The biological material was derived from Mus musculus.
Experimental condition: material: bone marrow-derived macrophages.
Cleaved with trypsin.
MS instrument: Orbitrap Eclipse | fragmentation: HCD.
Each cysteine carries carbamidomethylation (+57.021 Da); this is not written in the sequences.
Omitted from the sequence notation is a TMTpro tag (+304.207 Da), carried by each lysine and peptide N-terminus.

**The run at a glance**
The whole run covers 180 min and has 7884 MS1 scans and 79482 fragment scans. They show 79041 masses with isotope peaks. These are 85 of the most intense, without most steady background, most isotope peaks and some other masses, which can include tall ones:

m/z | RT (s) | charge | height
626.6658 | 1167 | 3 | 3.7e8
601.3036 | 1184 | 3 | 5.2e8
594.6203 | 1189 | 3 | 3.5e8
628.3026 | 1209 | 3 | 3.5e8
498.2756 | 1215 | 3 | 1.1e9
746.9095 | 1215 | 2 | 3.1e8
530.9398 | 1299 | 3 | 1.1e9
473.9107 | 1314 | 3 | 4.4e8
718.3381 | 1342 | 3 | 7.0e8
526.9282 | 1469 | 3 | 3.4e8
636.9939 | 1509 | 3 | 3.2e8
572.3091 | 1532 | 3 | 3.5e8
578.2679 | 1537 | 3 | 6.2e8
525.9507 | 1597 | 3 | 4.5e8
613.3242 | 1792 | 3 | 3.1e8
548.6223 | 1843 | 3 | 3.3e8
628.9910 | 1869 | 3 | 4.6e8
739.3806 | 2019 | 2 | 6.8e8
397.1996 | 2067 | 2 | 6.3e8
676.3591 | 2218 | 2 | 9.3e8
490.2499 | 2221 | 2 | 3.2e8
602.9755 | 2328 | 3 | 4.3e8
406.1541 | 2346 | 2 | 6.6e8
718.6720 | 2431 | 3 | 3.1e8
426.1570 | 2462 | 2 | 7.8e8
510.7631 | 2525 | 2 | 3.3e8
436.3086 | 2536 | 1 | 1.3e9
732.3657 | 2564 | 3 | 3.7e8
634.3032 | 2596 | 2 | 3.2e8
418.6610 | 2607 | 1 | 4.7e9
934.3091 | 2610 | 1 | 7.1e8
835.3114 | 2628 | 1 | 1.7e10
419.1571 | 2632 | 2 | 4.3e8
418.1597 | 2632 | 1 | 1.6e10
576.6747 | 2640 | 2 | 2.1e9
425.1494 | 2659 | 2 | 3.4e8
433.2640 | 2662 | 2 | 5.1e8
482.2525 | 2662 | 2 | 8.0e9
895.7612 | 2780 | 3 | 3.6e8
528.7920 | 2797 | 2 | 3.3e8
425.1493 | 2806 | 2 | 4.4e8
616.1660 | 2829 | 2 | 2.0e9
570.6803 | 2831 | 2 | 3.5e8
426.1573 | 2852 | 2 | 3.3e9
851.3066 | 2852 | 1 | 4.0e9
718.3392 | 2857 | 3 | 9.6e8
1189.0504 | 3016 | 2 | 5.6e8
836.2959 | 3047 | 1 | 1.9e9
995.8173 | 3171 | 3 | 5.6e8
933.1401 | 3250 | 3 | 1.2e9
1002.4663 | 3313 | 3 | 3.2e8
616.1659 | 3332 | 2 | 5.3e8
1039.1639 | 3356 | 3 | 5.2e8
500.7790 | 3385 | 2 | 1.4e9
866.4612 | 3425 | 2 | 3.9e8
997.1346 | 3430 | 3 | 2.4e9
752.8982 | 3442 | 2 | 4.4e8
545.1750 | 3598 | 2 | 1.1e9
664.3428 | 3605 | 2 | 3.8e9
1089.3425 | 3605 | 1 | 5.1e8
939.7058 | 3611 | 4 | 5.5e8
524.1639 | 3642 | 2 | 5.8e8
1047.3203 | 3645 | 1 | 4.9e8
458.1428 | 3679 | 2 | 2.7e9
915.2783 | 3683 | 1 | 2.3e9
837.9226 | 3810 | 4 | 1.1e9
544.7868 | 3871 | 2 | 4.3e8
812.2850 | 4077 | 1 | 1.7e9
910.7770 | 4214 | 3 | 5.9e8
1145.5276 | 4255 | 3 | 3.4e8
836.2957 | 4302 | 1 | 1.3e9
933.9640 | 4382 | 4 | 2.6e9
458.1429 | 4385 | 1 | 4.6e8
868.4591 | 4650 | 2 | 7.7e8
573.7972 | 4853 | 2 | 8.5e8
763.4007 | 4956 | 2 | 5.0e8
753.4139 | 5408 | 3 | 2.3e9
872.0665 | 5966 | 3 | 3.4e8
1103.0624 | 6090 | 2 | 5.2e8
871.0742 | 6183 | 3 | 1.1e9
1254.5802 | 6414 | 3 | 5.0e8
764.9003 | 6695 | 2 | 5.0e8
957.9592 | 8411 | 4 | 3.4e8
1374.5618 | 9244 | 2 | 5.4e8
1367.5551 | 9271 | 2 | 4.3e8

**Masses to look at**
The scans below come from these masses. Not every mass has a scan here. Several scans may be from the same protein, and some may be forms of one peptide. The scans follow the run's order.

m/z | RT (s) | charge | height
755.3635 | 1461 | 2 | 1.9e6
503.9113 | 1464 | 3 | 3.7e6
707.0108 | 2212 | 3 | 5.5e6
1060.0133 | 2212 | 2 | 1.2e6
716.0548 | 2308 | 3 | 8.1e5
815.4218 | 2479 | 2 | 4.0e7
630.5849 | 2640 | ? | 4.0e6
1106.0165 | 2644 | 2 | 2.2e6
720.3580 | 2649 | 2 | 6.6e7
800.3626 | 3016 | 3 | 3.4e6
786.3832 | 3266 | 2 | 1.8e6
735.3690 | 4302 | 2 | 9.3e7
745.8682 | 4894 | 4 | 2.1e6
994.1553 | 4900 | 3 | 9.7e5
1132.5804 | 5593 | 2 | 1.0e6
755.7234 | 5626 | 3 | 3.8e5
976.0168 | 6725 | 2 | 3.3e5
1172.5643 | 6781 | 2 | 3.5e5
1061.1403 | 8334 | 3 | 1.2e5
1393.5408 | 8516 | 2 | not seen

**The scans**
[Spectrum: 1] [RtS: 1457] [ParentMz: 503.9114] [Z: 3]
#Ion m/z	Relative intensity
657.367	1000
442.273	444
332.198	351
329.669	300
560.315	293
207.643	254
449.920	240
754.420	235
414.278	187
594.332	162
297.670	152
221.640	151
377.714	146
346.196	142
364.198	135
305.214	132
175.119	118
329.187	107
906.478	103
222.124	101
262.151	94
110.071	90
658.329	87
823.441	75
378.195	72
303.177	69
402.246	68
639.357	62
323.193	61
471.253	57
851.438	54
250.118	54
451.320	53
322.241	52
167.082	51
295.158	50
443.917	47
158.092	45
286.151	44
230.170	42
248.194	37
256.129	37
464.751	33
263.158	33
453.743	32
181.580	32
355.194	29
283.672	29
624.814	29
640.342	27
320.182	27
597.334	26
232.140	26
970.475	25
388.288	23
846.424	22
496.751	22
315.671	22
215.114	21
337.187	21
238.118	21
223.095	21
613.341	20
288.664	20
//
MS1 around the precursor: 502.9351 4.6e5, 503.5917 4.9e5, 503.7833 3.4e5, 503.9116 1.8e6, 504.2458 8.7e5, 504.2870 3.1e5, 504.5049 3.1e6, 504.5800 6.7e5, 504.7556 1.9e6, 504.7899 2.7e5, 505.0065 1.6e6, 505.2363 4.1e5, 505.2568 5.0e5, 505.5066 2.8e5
Peptide candidates:
1. HM(+15.99)S(+79.97)PPGTVAGR	99%
What each peak is:
- 110.071: immonium H
- 158.092: y1-NH3
- 175.119: y1
- 215.114: y2-NH3
- 221.640: b1^2+
- 232.140: y2
- 238.118: int(PGT-H2O)
- 256.129: int(PGT)
- 286.151: y3-NH3
- 295.158: b2^2+
- 303.177: y3
- 305.214: intact tag
- 320.182: y7-H2O^2+
- 329.187: y7^2+
- 329.669: b3-H3PO4^2+
- 355.194: int(PGTV)
- 377.714: y8^2+
- 378.195: b4-H3PO4^2+
- 402.246: y4
- 414.278: a1
- 442.273: b1
- 471.253: precursor-H3PO4^3+
- 560.315: y6
- 639.357: y7-H2O
- 640.342: y7-NH3
- 657.367: y7
- 658.329: b3-H3PO4
- 754.420: y8
- 823.441: y9-H3PO4
- 970.475: y10-H3PO4

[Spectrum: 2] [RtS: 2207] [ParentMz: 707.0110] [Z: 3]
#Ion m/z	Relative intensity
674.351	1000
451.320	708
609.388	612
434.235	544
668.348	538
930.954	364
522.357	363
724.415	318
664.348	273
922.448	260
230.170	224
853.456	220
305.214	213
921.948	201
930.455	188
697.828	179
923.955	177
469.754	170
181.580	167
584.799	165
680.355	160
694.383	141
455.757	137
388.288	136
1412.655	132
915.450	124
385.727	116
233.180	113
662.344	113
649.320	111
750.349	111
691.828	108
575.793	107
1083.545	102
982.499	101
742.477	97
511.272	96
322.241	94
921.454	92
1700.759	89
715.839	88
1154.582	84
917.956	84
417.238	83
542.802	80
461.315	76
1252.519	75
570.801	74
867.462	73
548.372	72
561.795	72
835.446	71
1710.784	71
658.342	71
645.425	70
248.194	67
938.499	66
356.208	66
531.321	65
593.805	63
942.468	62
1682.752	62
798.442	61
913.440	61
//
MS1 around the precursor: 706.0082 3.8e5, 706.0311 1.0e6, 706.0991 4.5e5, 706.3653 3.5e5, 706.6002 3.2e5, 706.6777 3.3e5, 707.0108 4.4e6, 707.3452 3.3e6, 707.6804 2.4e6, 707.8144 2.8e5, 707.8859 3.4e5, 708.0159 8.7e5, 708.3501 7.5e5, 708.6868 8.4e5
Peptide candidates:
1. RSYSS(+79.97)ATEEDSAK	98%
What each peak is:
- 305.214: intact tag
- 356.208: b3^2+
- 434.235: b5-H3PO4^2+
- 451.320: y1
- 461.315: b1
- 469.754: b6-H3PO4^2+
- 522.357: y2
- 531.321: b2-NH3
- 584.799: b8-H3PO4^2+
- 609.388: y3
- 649.320: b9-H3PO4^2+
- 674.351: precursor-H3PO4^3+
- 694.383: b3-NH3
- 724.415: y4
- 750.349: b11-H3PO4^2+
- 798.442: b4
- 835.446: y5-H2O
- 853.456: y5
- 867.462: b5-H3PO4
- 938.499: b6-H3PO4
- 982.499: y6
- 1083.545: y7
- 1154.582: y8
- 1412.655: b10-H3PO4

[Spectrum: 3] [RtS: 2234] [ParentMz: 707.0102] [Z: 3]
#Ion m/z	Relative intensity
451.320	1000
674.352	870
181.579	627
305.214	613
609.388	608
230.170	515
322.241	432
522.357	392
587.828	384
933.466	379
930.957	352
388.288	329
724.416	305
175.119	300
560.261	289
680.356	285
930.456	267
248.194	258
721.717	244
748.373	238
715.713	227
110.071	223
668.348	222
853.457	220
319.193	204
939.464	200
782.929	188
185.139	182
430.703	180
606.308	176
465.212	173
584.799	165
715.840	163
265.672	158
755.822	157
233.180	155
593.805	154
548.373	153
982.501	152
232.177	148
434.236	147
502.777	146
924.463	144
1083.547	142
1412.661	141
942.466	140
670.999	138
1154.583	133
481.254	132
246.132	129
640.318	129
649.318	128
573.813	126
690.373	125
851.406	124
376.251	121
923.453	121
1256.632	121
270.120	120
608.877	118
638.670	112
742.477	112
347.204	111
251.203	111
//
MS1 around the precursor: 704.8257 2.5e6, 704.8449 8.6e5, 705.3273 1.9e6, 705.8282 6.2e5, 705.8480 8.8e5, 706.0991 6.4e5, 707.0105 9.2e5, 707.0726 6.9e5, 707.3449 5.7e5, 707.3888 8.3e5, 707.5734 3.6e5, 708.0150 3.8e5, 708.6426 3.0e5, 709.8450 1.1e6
Same precursor as scan 2 and at about the same time. A modification may sit on another residue here, which would move the fragments between the two sites. Shared peaks include scan 2's y1, y2, y3, y4, y5, y6, y7 and y8.
Peptide candidates:
1. RS(+79.97)YSSATEEDSAK	95%
What each peak is:
- 265.672: b2-H3PO4^2+
- 305.214: intact tag
- 347.204: b3-H3PO4^2+
- 430.703: b4-H2O^2+
- 434.236: b5-H3PO4^2+
- 451.320: y1
- 522.357: y2
- 560.261: b7-H2O^2+
- 584.799: b8-H3PO4^2+
- 609.388: y3
- 649.318: b9-H3PO4^2+
- 674.352: precursor-H3PO4^3+
- 724.416: y4
- 755.822: b10^2+
- 853.457: y5
- 982.501: y6
- 1083.547: y7
- 1154.583: y8
- 1412.661: b10-H3PO4

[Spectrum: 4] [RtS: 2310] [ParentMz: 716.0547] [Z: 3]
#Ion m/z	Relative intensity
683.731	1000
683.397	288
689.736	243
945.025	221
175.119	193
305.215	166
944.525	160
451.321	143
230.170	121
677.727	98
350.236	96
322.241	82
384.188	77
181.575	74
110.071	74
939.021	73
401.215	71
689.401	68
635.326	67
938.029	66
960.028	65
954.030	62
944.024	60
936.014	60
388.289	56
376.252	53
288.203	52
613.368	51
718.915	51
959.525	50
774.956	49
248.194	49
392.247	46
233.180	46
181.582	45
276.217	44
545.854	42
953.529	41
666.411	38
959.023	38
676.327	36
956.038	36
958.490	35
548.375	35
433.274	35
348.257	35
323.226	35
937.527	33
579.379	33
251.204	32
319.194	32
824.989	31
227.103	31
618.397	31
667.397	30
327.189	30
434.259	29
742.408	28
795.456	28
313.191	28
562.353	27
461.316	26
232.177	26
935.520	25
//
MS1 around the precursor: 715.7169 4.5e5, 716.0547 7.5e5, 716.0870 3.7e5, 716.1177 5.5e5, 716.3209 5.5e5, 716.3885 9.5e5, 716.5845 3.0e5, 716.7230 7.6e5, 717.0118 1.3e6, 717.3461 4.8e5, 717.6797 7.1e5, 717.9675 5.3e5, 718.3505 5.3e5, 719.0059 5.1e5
Peptide candidates:
1. RKQS(+79.97)ESEIVPER	98%
What each peak is:
- 175.119: y1
- 305.215: intact tag
- 384.188: y3-NH3
- 401.215: y3
- 461.316: b1
- 545.854: b4-H3PO4^2+
- 613.368: y5
- 683.397: precursor-H3PO4^3+
- 742.408: y6
- 774.956: b8-H3PO4^2+
- 958.490: y8

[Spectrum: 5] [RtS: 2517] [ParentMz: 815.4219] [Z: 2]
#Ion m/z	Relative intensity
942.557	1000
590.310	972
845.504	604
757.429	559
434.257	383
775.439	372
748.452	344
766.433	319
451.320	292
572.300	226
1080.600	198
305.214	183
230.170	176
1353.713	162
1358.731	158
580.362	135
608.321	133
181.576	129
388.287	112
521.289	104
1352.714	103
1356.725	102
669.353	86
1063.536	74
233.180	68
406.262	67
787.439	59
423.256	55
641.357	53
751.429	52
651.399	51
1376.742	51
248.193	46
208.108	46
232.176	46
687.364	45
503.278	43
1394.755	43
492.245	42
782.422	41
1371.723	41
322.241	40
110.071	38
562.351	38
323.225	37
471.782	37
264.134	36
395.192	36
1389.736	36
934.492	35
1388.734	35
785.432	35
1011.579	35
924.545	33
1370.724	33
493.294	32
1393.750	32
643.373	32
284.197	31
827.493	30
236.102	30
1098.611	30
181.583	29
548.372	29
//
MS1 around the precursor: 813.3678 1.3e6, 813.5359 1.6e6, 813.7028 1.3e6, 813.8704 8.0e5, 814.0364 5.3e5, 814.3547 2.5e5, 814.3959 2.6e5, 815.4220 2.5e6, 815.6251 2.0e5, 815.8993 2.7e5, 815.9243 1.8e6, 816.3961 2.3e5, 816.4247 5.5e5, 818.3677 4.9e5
Peptide candidates:
1. ESS(+79.97)PPPAEK	99%
What each peak is:
- 305.214: intact tag
- 395.192: int(PPAE)
- 406.262: a1
- 423.256: y5^2+
- 434.257: b1
- 451.320: y1
- 471.782: y6^2+
- 492.245: int(PPPAE)
- 493.294: a2
- 503.278: b2-H2O
- 521.289: b2
- 562.351: y2-H2O
- 580.362: y2
- 590.310: b3-H3PO4
- 651.399: y3
- 687.364: b4-H3PO4
- 748.452: y4
- 766.433: precursor-H3PO4^2+
- 827.493: y5-H2O
- 845.504: y5
- 924.545: y6-H2O
- 942.557: y6
- 1011.579: y7-H3PO4
- 1098.611: y8-H3PO4

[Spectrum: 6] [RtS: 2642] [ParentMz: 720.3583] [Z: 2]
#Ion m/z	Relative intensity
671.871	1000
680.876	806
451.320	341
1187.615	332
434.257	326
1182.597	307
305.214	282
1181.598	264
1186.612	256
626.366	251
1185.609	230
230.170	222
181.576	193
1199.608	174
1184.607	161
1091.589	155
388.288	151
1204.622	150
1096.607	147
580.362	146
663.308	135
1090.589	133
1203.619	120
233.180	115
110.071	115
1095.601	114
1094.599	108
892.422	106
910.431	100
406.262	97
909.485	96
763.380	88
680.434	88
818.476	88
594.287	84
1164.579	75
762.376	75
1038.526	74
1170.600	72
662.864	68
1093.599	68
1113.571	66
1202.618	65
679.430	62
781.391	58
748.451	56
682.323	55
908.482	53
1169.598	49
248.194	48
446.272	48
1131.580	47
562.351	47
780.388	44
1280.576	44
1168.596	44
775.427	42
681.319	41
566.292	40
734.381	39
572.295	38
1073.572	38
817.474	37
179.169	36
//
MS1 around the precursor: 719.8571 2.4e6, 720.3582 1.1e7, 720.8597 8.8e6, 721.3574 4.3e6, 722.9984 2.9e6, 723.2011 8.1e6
Peptide candidates: unidentified

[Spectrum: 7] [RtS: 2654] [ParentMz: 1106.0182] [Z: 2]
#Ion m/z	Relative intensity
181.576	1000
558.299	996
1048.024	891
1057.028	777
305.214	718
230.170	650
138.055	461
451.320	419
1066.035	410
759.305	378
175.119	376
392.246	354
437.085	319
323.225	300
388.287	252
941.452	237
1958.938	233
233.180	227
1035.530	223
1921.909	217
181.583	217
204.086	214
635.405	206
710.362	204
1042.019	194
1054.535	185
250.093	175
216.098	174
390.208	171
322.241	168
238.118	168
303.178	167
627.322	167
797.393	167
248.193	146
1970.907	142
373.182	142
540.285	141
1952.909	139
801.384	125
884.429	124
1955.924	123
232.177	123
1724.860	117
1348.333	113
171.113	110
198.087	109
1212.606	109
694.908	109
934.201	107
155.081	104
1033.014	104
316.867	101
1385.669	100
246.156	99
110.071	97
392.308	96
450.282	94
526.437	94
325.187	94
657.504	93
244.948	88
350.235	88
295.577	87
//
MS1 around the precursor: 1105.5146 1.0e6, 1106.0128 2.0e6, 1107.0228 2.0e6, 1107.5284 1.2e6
Peptide candidates:
1. SSGSSSSGLGTVSSS(+79.97)PASQR with an M+1 precursor	95%
What each peak is:
- 175.119: y1
- 303.178: y2
- 305.214: intact tag
- 373.182: y3-NH3
- 390.208: y3
- 392.246: b1
- 540.285: y5-H2O
- 558.299: y5
- 627.322: y6-H3PO4
- 710.362: b5
- 797.393: b6
- 801.384: y8-H3PO4
- 884.429: b7
- 941.452: b8
- 1054.535: b9
- 1212.606: b11

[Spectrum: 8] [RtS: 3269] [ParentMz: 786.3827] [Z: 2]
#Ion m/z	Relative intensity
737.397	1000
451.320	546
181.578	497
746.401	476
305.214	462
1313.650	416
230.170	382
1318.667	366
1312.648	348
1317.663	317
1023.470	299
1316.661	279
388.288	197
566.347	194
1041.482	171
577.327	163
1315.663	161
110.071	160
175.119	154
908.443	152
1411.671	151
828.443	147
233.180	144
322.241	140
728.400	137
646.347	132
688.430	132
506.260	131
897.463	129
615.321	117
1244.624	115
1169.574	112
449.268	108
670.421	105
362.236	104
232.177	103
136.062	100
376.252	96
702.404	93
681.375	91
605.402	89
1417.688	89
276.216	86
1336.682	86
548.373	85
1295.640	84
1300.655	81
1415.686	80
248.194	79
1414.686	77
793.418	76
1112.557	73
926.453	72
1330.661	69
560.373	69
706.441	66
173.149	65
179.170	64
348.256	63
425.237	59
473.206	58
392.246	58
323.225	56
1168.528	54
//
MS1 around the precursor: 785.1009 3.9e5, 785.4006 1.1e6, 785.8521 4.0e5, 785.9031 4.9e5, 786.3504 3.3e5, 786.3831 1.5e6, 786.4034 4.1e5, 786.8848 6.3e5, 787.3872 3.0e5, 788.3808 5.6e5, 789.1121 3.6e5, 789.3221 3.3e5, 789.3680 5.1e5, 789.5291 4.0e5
Peptide candidates:
1. GSQS(+79.97)FDDK	99%
What each peak is:
- 305.214: intact tag
- 362.236: b1
- 449.268: b2
- 451.320: y1
- 566.347: y2
- 577.327: b3
- 646.347: b4-H3PO4
- 681.375: y3
- 737.397: precursor-H3PO4^2+
- 793.418: b5-H3PO4
- 828.443: y4
- 897.463: y5-H3PO4
- 908.443: b6-H3PO4
- 1023.470: b7-H3PO4
- 1112.557: y7-H3PO4

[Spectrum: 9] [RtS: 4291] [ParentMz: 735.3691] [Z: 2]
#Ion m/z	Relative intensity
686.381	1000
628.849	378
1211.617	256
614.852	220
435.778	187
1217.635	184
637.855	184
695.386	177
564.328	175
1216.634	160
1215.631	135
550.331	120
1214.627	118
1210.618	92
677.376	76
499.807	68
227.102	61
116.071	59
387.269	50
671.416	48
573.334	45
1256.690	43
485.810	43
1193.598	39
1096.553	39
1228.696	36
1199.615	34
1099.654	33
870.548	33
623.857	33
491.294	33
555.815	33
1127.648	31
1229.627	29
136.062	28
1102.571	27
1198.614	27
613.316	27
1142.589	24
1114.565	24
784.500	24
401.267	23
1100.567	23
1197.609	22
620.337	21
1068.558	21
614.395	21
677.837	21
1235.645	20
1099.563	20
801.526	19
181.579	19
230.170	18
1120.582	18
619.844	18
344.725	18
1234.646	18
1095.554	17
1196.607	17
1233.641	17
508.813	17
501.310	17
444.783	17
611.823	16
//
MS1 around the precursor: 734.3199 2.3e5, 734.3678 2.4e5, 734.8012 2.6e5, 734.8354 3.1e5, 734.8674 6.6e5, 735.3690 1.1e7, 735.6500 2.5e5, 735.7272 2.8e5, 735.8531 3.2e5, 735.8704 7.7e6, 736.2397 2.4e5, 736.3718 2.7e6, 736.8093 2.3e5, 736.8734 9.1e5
Peptide candidates:
1. GRLGLS(+79.97)QEEP	99%
What each peak is:
- 116.071: y1
- 227.102: y2-H2O
- 401.267: b5^2+
- 435.778: b6-H3PO4^2+
- 499.807: b7-H3PO4^2+
- 501.310: b2-NH3
- 564.328: b8-H3PO4^2+
- 613.316: b8^2+
- 614.395: b3-NH3
- 628.849: b9-H3PO4^2+
- 671.416: b4-NH3
- 677.837: b9^2+
- 686.381: precursor-H3PO4^2+
- 784.500: b5-NH3
- 801.526: b5
- 870.548: b6-H3PO4
- 1127.648: b8-H3PO4
- 1256.690: b9-H3PO4

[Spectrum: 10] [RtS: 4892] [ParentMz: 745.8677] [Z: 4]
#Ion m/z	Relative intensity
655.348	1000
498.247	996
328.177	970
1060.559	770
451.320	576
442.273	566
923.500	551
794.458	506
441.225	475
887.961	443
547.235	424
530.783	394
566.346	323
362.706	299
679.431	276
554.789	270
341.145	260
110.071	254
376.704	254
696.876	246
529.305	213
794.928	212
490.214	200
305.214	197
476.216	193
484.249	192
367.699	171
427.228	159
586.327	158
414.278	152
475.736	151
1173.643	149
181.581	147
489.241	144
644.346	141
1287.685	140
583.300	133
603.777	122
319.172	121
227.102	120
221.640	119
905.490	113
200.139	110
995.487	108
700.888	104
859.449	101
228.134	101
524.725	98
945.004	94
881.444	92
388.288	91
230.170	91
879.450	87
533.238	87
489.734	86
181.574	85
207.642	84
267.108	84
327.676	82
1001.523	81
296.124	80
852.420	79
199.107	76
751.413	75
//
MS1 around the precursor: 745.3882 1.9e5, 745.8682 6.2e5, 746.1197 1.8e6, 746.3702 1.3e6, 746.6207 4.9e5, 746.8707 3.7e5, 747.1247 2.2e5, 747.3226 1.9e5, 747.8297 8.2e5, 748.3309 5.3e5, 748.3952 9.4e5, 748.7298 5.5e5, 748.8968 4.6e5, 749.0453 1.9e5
Peptide candidates:
1. HSGS(+79.97)PENLGESTLNIHEDLDK	99%
What each peak is:
- 110.071: immonium H
- 199.107: int(PE-CO)
- 200.139: int(NL-CO)
- 221.640: b1^2+
- 227.102: int(PE)
- 228.134: int(NL)
- 267.108: int(HE)
- 305.214: intact tag
- 328.177: b4-H3PO4^2+
- 341.145: int(PEN)
- 376.704: b5-H3PO4^2+
- 414.278: a1
- 441.225: b6-H3PO4^2+
- 442.273: b1
- 451.320: y1
- 490.214: b6^2+
- 498.247: b7-H3PO4^2+
- 529.305: b2
- 530.783: y6^2+
- 547.235: b7^2+
- 554.789: b8-H3PO4^2+
- 566.346: y2
- 583.300: b9-H3PO4^2+
- 586.327: b3
- 603.777: b8^2+
- 644.346: y8^2+
- 655.348: b4-H3PO4
- 679.431: y3
- 700.888: y9^2+
- 751.413: y10^2+
- 794.458: y4
- 794.928: y11^2+
- 859.449: y12^2+
- 879.450: y13-NH3^2+
- 881.444: b6-H3PO4
- 887.961: y13^2+
- 905.490: y5-H2O
- 923.500: y5
- 995.487: b7-H3PO4
- 1001.523: y15^2+
- 1060.559: y6
- 1173.643: y7
- 1287.685: y8

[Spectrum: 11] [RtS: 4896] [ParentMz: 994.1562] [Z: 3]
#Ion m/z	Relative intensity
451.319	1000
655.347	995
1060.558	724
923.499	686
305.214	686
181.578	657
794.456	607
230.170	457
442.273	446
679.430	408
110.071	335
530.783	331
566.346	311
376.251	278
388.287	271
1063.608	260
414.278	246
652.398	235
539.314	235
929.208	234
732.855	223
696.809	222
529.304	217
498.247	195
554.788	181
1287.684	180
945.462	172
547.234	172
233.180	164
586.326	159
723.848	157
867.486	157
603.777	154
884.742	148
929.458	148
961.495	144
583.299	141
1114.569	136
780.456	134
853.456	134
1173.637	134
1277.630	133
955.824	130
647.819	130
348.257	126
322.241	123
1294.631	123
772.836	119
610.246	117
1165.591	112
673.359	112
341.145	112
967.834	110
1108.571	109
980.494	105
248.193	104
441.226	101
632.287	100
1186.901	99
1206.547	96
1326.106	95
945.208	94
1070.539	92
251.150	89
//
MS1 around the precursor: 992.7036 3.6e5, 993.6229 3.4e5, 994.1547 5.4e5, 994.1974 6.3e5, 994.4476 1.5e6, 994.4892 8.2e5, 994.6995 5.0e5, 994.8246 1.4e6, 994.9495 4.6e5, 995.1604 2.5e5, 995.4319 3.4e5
The same neutral mass as scan 10, in a different charge state and at about the same time. Shared peaks include scan 10's y2, y3, y4, y5, y6, y6^2+, y7 and y8.
Peptide candidates:
1. HSGS(+79.97)PENLGESTLNIHEDLDK	99%
What each peak is:
- 110.071: immonium H
- 251.150: int(IH)
- 305.214: intact tag
- 341.145: int(PEN)
- 414.278: a1
- 441.226: b6-H3PO4^2+
- 442.273: b1
- 451.319: y1
- 498.247: b7-H3PO4^2+
- 529.304: b2
- 530.783: y6^2+
- 547.234: b7^2+
- 554.788: b8-H3PO4^2+
- 566.346: y2
- 583.299: b9-H3PO4^2+
- 586.326: b3
- 603.777: b8^2+
- 632.287: b9^2+
- 647.819: b10-H3PO4^2+
- 655.347: b4-H3PO4
- 679.430: y3
- 696.809: b10^2+
- 794.456: y4
- 923.499: y5
- 961.495: precursor-H3PO4^3+
- 980.494: b16-H3PO4^2+
- 1060.558: y6
- 1108.571: b8-H3PO4
- 1114.569: y17^2+
- 1165.591: b9-H3PO4
- 1173.637: y7
- 1206.547: b8
- 1287.684: y8
- 1294.631: b10-H3PO4

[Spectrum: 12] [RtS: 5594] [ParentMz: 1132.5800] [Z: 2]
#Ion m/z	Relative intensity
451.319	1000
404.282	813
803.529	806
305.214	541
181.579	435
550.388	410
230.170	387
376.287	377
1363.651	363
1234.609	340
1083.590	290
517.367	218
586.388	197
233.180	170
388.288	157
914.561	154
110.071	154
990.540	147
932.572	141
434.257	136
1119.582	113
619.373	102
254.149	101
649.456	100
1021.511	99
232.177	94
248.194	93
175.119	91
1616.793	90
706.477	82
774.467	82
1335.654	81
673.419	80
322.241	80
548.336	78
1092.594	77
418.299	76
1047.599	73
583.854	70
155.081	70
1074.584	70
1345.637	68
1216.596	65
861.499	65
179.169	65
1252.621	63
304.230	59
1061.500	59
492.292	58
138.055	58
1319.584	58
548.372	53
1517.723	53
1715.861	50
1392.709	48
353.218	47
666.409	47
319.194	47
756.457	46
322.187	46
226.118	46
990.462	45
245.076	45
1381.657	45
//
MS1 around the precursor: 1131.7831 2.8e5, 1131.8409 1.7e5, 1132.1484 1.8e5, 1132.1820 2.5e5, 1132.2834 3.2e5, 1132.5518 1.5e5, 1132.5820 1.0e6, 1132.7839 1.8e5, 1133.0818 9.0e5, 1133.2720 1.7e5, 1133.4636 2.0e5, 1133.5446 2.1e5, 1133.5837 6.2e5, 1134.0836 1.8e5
Peptide candidates:
1. VLS(+79.97)STSEEDEPGVVK	75%
2. VLSS(+79.97)TSEEDEPGVVK	15%
What each peak is (first sequence):
- 155.081: int(PG)
- 245.076: int(ED)
- 254.149: int(PGV)
- 305.214: intact tag
- 353.218: int(PGVV)
- 376.287: a1
- 404.282: b1
- 451.319: y1
- 517.367: b2
- 550.388: y2
- 586.388: b3-H3PO4
- 649.456: y3
- 673.419: b4-H3PO4
- 706.477: y4
- 774.467: b5-H3PO4
- 803.529: y5
- 861.499: b6-H3PO4
- 914.561: y6-H2O
- 932.572: y6
- 990.540: b7-H3PO4
- 1047.599: y7
- 1083.590: precursor-H3PO4^2+
- 1119.582: b8-H3PO4
- 1234.609: b9-H3PO4
- 1363.651: b10-H3PO4
- 1392.709: y10
- 1517.723: b12-H3PO4
- 1616.793: b13-H3PO4
- 1715.861: b14-H3PO4

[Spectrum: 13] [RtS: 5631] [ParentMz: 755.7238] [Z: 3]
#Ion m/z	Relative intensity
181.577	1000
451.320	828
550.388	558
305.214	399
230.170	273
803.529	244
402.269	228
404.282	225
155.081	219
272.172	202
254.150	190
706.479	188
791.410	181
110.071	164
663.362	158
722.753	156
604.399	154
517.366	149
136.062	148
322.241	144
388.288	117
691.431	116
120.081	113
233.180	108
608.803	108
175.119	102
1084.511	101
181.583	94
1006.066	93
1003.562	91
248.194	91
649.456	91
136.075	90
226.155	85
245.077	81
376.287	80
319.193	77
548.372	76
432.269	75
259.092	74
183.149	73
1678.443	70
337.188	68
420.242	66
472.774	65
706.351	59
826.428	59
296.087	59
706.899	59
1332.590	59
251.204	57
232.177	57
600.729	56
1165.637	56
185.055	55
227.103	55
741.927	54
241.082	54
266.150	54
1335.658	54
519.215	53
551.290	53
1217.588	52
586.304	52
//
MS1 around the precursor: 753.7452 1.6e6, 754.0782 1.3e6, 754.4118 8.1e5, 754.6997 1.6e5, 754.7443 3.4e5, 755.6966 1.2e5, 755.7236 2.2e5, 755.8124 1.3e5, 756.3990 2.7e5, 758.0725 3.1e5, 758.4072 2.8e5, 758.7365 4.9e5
Peptide candidates:
1. VLSST(+79.97)SEEDEPGVVK with an M+1 precursor	50%
2. VLSSTS(+79.97)EEDEPGVVK with an M+1 precursor	45%
What each peak is (first sequence):
- 254.150: int(PGV)
- 305.214: intact tag
- 376.287: a1
- 402.269: y5^2+
- 404.282: b1
- 451.320: y1
- 517.366: b2
- 550.388: y2
- 604.399: b3
- 649.456: y3
- 691.431: b4
- 706.479: y4
- 803.529: y5
- 1332.590: b9

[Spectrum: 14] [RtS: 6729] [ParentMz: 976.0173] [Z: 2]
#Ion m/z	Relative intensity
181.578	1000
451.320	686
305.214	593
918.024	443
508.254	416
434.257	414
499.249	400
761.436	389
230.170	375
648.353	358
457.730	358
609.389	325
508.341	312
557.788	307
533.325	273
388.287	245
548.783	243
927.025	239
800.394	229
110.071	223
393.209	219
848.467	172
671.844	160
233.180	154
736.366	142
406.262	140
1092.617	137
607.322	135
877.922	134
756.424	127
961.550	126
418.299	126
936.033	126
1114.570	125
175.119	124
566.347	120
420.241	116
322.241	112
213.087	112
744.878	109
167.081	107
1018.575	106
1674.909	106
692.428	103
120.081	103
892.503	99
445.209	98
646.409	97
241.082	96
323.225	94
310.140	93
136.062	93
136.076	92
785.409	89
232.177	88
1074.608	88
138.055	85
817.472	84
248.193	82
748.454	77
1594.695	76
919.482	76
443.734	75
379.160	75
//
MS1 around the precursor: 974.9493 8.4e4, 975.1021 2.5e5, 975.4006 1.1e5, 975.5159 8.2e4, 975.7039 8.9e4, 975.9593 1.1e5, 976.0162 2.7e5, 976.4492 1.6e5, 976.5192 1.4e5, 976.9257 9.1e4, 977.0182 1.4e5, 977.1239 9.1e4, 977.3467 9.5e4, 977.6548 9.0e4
Peptide candidates:
1. EVLDSLGSS(+79.97)LDK	75%
2. EVLDSLGS(+79.97)SLDK	25%
What each peak is (first sequence):
- 305.214: intact tag
- 406.262: a1
- 434.257: b1
- 451.320: y1
- 533.325: b2
- 566.347: y2
- 646.409: b3
- 748.454: y4-H3PO4
- 761.436: b4
- 848.467: b5
- 892.503: y6-H3PO4
- 927.025: precursor-H3PO4^2+
- 961.550: b6
- 1018.575: b7
- 1092.617: y8-H3PO4

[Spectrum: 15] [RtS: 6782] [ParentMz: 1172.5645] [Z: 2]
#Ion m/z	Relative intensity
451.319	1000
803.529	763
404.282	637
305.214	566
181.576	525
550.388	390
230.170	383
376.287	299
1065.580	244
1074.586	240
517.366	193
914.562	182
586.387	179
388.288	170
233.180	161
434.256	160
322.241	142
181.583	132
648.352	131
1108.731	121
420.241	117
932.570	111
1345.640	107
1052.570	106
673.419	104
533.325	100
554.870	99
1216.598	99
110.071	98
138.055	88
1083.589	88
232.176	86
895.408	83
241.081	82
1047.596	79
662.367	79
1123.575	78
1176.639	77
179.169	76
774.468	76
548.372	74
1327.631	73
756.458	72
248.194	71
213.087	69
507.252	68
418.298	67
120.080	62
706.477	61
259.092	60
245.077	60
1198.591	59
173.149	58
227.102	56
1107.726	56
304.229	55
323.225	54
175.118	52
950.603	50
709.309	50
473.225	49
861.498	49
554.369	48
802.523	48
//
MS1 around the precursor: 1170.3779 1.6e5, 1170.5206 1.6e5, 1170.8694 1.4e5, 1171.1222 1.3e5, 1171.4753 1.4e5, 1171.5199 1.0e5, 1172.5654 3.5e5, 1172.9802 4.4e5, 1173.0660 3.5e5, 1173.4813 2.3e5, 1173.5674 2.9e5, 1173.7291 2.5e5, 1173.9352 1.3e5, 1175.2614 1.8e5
Peptide candidates:
1. VLS(+79.97)STS(+79.97)EEDEPGVVK	70%
2. VLSS(+79.97)TS(+79.97)EEDEPGVVK	15%
3. VLSST(+79.97)S(+79.97)EEDEPGVVK	5%
What each peak is (first sequence):
- 227.102: int(EP)
- 241.081: int(EE-H2O)
- 245.077: int(ED)
- 259.092: int(EE)
- 305.214: intact tag
- 376.287: a1
- 404.282: b1
- 451.319: y1
- 517.366: b2
- 550.388: y2
- 586.387: b3-H3PO4
- 673.419: b4-H3PO4
- 706.477: y4
- 774.468: b5-H3PO4
- 803.529: y5
- 914.562: y6-H2O
- 932.570: y6
- 1047.596: y7
- 1123.575: precursor-H3PO4^2+
- 1176.639: y8

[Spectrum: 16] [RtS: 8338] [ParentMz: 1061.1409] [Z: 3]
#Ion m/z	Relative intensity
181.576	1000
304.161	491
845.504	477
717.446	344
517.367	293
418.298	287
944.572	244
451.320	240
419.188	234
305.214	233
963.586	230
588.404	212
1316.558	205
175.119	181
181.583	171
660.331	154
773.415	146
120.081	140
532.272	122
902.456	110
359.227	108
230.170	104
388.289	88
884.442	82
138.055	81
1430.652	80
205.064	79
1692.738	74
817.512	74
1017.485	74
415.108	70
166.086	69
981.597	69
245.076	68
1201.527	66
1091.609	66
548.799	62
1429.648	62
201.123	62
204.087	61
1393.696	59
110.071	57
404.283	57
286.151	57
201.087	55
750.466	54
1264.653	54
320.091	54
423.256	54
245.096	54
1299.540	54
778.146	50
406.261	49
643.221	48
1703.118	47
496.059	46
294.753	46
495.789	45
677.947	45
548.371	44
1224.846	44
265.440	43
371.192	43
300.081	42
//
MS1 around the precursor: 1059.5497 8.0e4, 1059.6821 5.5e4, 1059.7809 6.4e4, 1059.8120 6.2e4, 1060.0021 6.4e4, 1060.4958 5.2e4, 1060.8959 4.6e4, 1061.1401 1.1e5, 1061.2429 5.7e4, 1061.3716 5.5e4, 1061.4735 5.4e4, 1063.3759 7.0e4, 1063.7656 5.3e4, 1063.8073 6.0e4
Peptide candidates:
1. LVAEQVM(+15.99)GDEFDLDS(+79.97)DDELQIDER	99%
What each peak is:
- 120.081: immonium F
- 175.119: y1
- 201.087: int(AE)
- 205.064: int(M(+15.99)G)
- 245.076: int(DE)
- 286.151: y2-H2O
- 304.161: y2
- 305.214: intact tag
- 320.091: int(M(+15.99)GD)
- 371.192: int(ELQ)
- 418.298: b1
- 419.188: y3
- 517.367: b2
- 532.272: y4
- 588.404: b3
- 660.331: y5
- 717.446: b4
- 773.415: y6
- 817.512: a5
- 845.504: b5
- 884.442: y7-H2O
- 902.456: y7
- 944.572: b6
- 1017.485: y8
- 1091.609: b7
- 1201.527: y10-H3PO4
- 1316.558: y11-H3PO4
- 1429.648: y12-H3PO4
- 1430.652: y12-H3PO4 isotope

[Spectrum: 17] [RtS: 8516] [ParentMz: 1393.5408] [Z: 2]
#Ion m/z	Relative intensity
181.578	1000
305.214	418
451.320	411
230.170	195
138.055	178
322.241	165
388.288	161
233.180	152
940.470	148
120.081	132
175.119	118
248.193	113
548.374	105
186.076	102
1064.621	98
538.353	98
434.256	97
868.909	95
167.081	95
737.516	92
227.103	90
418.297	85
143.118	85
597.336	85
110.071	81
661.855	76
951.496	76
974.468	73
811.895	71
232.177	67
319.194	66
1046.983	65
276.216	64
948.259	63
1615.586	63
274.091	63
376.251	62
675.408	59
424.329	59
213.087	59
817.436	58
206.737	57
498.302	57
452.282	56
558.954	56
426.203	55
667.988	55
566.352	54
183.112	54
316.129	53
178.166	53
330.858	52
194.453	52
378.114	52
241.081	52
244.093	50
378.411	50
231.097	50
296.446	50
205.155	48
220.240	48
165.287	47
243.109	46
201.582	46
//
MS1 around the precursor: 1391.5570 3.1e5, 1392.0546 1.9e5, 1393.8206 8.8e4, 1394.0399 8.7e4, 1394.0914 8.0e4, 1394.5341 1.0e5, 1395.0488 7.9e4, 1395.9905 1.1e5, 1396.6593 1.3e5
Peptide candidates: no reliable match

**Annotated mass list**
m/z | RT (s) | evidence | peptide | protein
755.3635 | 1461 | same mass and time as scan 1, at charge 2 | HM(+15.99)S(+79.97)PPGTVAGR | Blnk
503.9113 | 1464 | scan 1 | HM(+15.99)S(+79.97)PPGTVAGR | Blnk
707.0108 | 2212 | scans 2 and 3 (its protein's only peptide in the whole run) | RSYSS(+79.97)ATEEDSAK | Srek1ip1 (rests on one peptide)
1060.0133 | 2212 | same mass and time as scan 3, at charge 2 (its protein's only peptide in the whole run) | RS(+79.97)YSSATEEDSAK | Srek1ip1 (rests on one peptide)
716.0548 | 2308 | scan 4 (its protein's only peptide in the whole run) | RKQS(+79.97)ESEIVPER | Tbc1d14 (rests on one peptide)
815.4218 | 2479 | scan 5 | ESS(+79.97)PPPAEK | Blnk
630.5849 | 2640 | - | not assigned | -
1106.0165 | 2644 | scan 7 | SSGSSSSGLGTVSSS(+79.97)PASQR with an M+1 precursor | Phf8
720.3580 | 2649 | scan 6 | not assigned | -
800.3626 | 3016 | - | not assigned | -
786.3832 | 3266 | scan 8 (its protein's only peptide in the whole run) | GSQS(+79.97)FDDK | Hivep1 (rests on one peptide)
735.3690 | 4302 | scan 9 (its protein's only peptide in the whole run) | GRLGLS(+79.97)QEEP | Spg21 (rests on one peptide)
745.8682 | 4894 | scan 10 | HSGS(+79.97)PENLGESTLNIHEDLDK | Ncoa7
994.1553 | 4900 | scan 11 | HSGS(+79.97)PENLGESTLNIHEDLDK | Ncoa7
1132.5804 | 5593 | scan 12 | VLS(+79.97)STSEEDEPGVVK (site uncertain) | Ncoa7
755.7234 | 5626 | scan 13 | VLSST(+79.97)SEEDEPGVVK with an M+1 precursor (site uncertain) | Ncoa7
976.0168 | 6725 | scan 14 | EVLDSLGSS(+79.97)LDK (site uncertain) | Ncoa7
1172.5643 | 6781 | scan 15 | VLS(+79.97)STS(+79.97)EEDEPGVVK (site uncertain) | Ncoa7
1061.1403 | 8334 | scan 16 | LVAEQVM(+15.99)GDEFDLDS(+79.97)DDELQIDER | Phf8
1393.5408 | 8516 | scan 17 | not assigned | -

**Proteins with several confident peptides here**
- Scans 1 and 5: 2 peptides of B-cell linker protein (Blnk, Q9QUN3). These scans cover residues 194-202 and 218-228 of its 457 residues.
- Scans 7 and 16: 2 peptides of Histone lysine demethylase PHF8 (Phf8, Q80TJ7). These scans cover residues 601-624 and 754-773 of its 1023 residues.
- Scans 10, 11, 12, 13, 14 and 15: 3 peptides of Nuclear receptor coactivator 7 (Ncoa7, Q6DFV7). These scans cover residues 209-223, 497-517 and 604-615 of its 943 residues.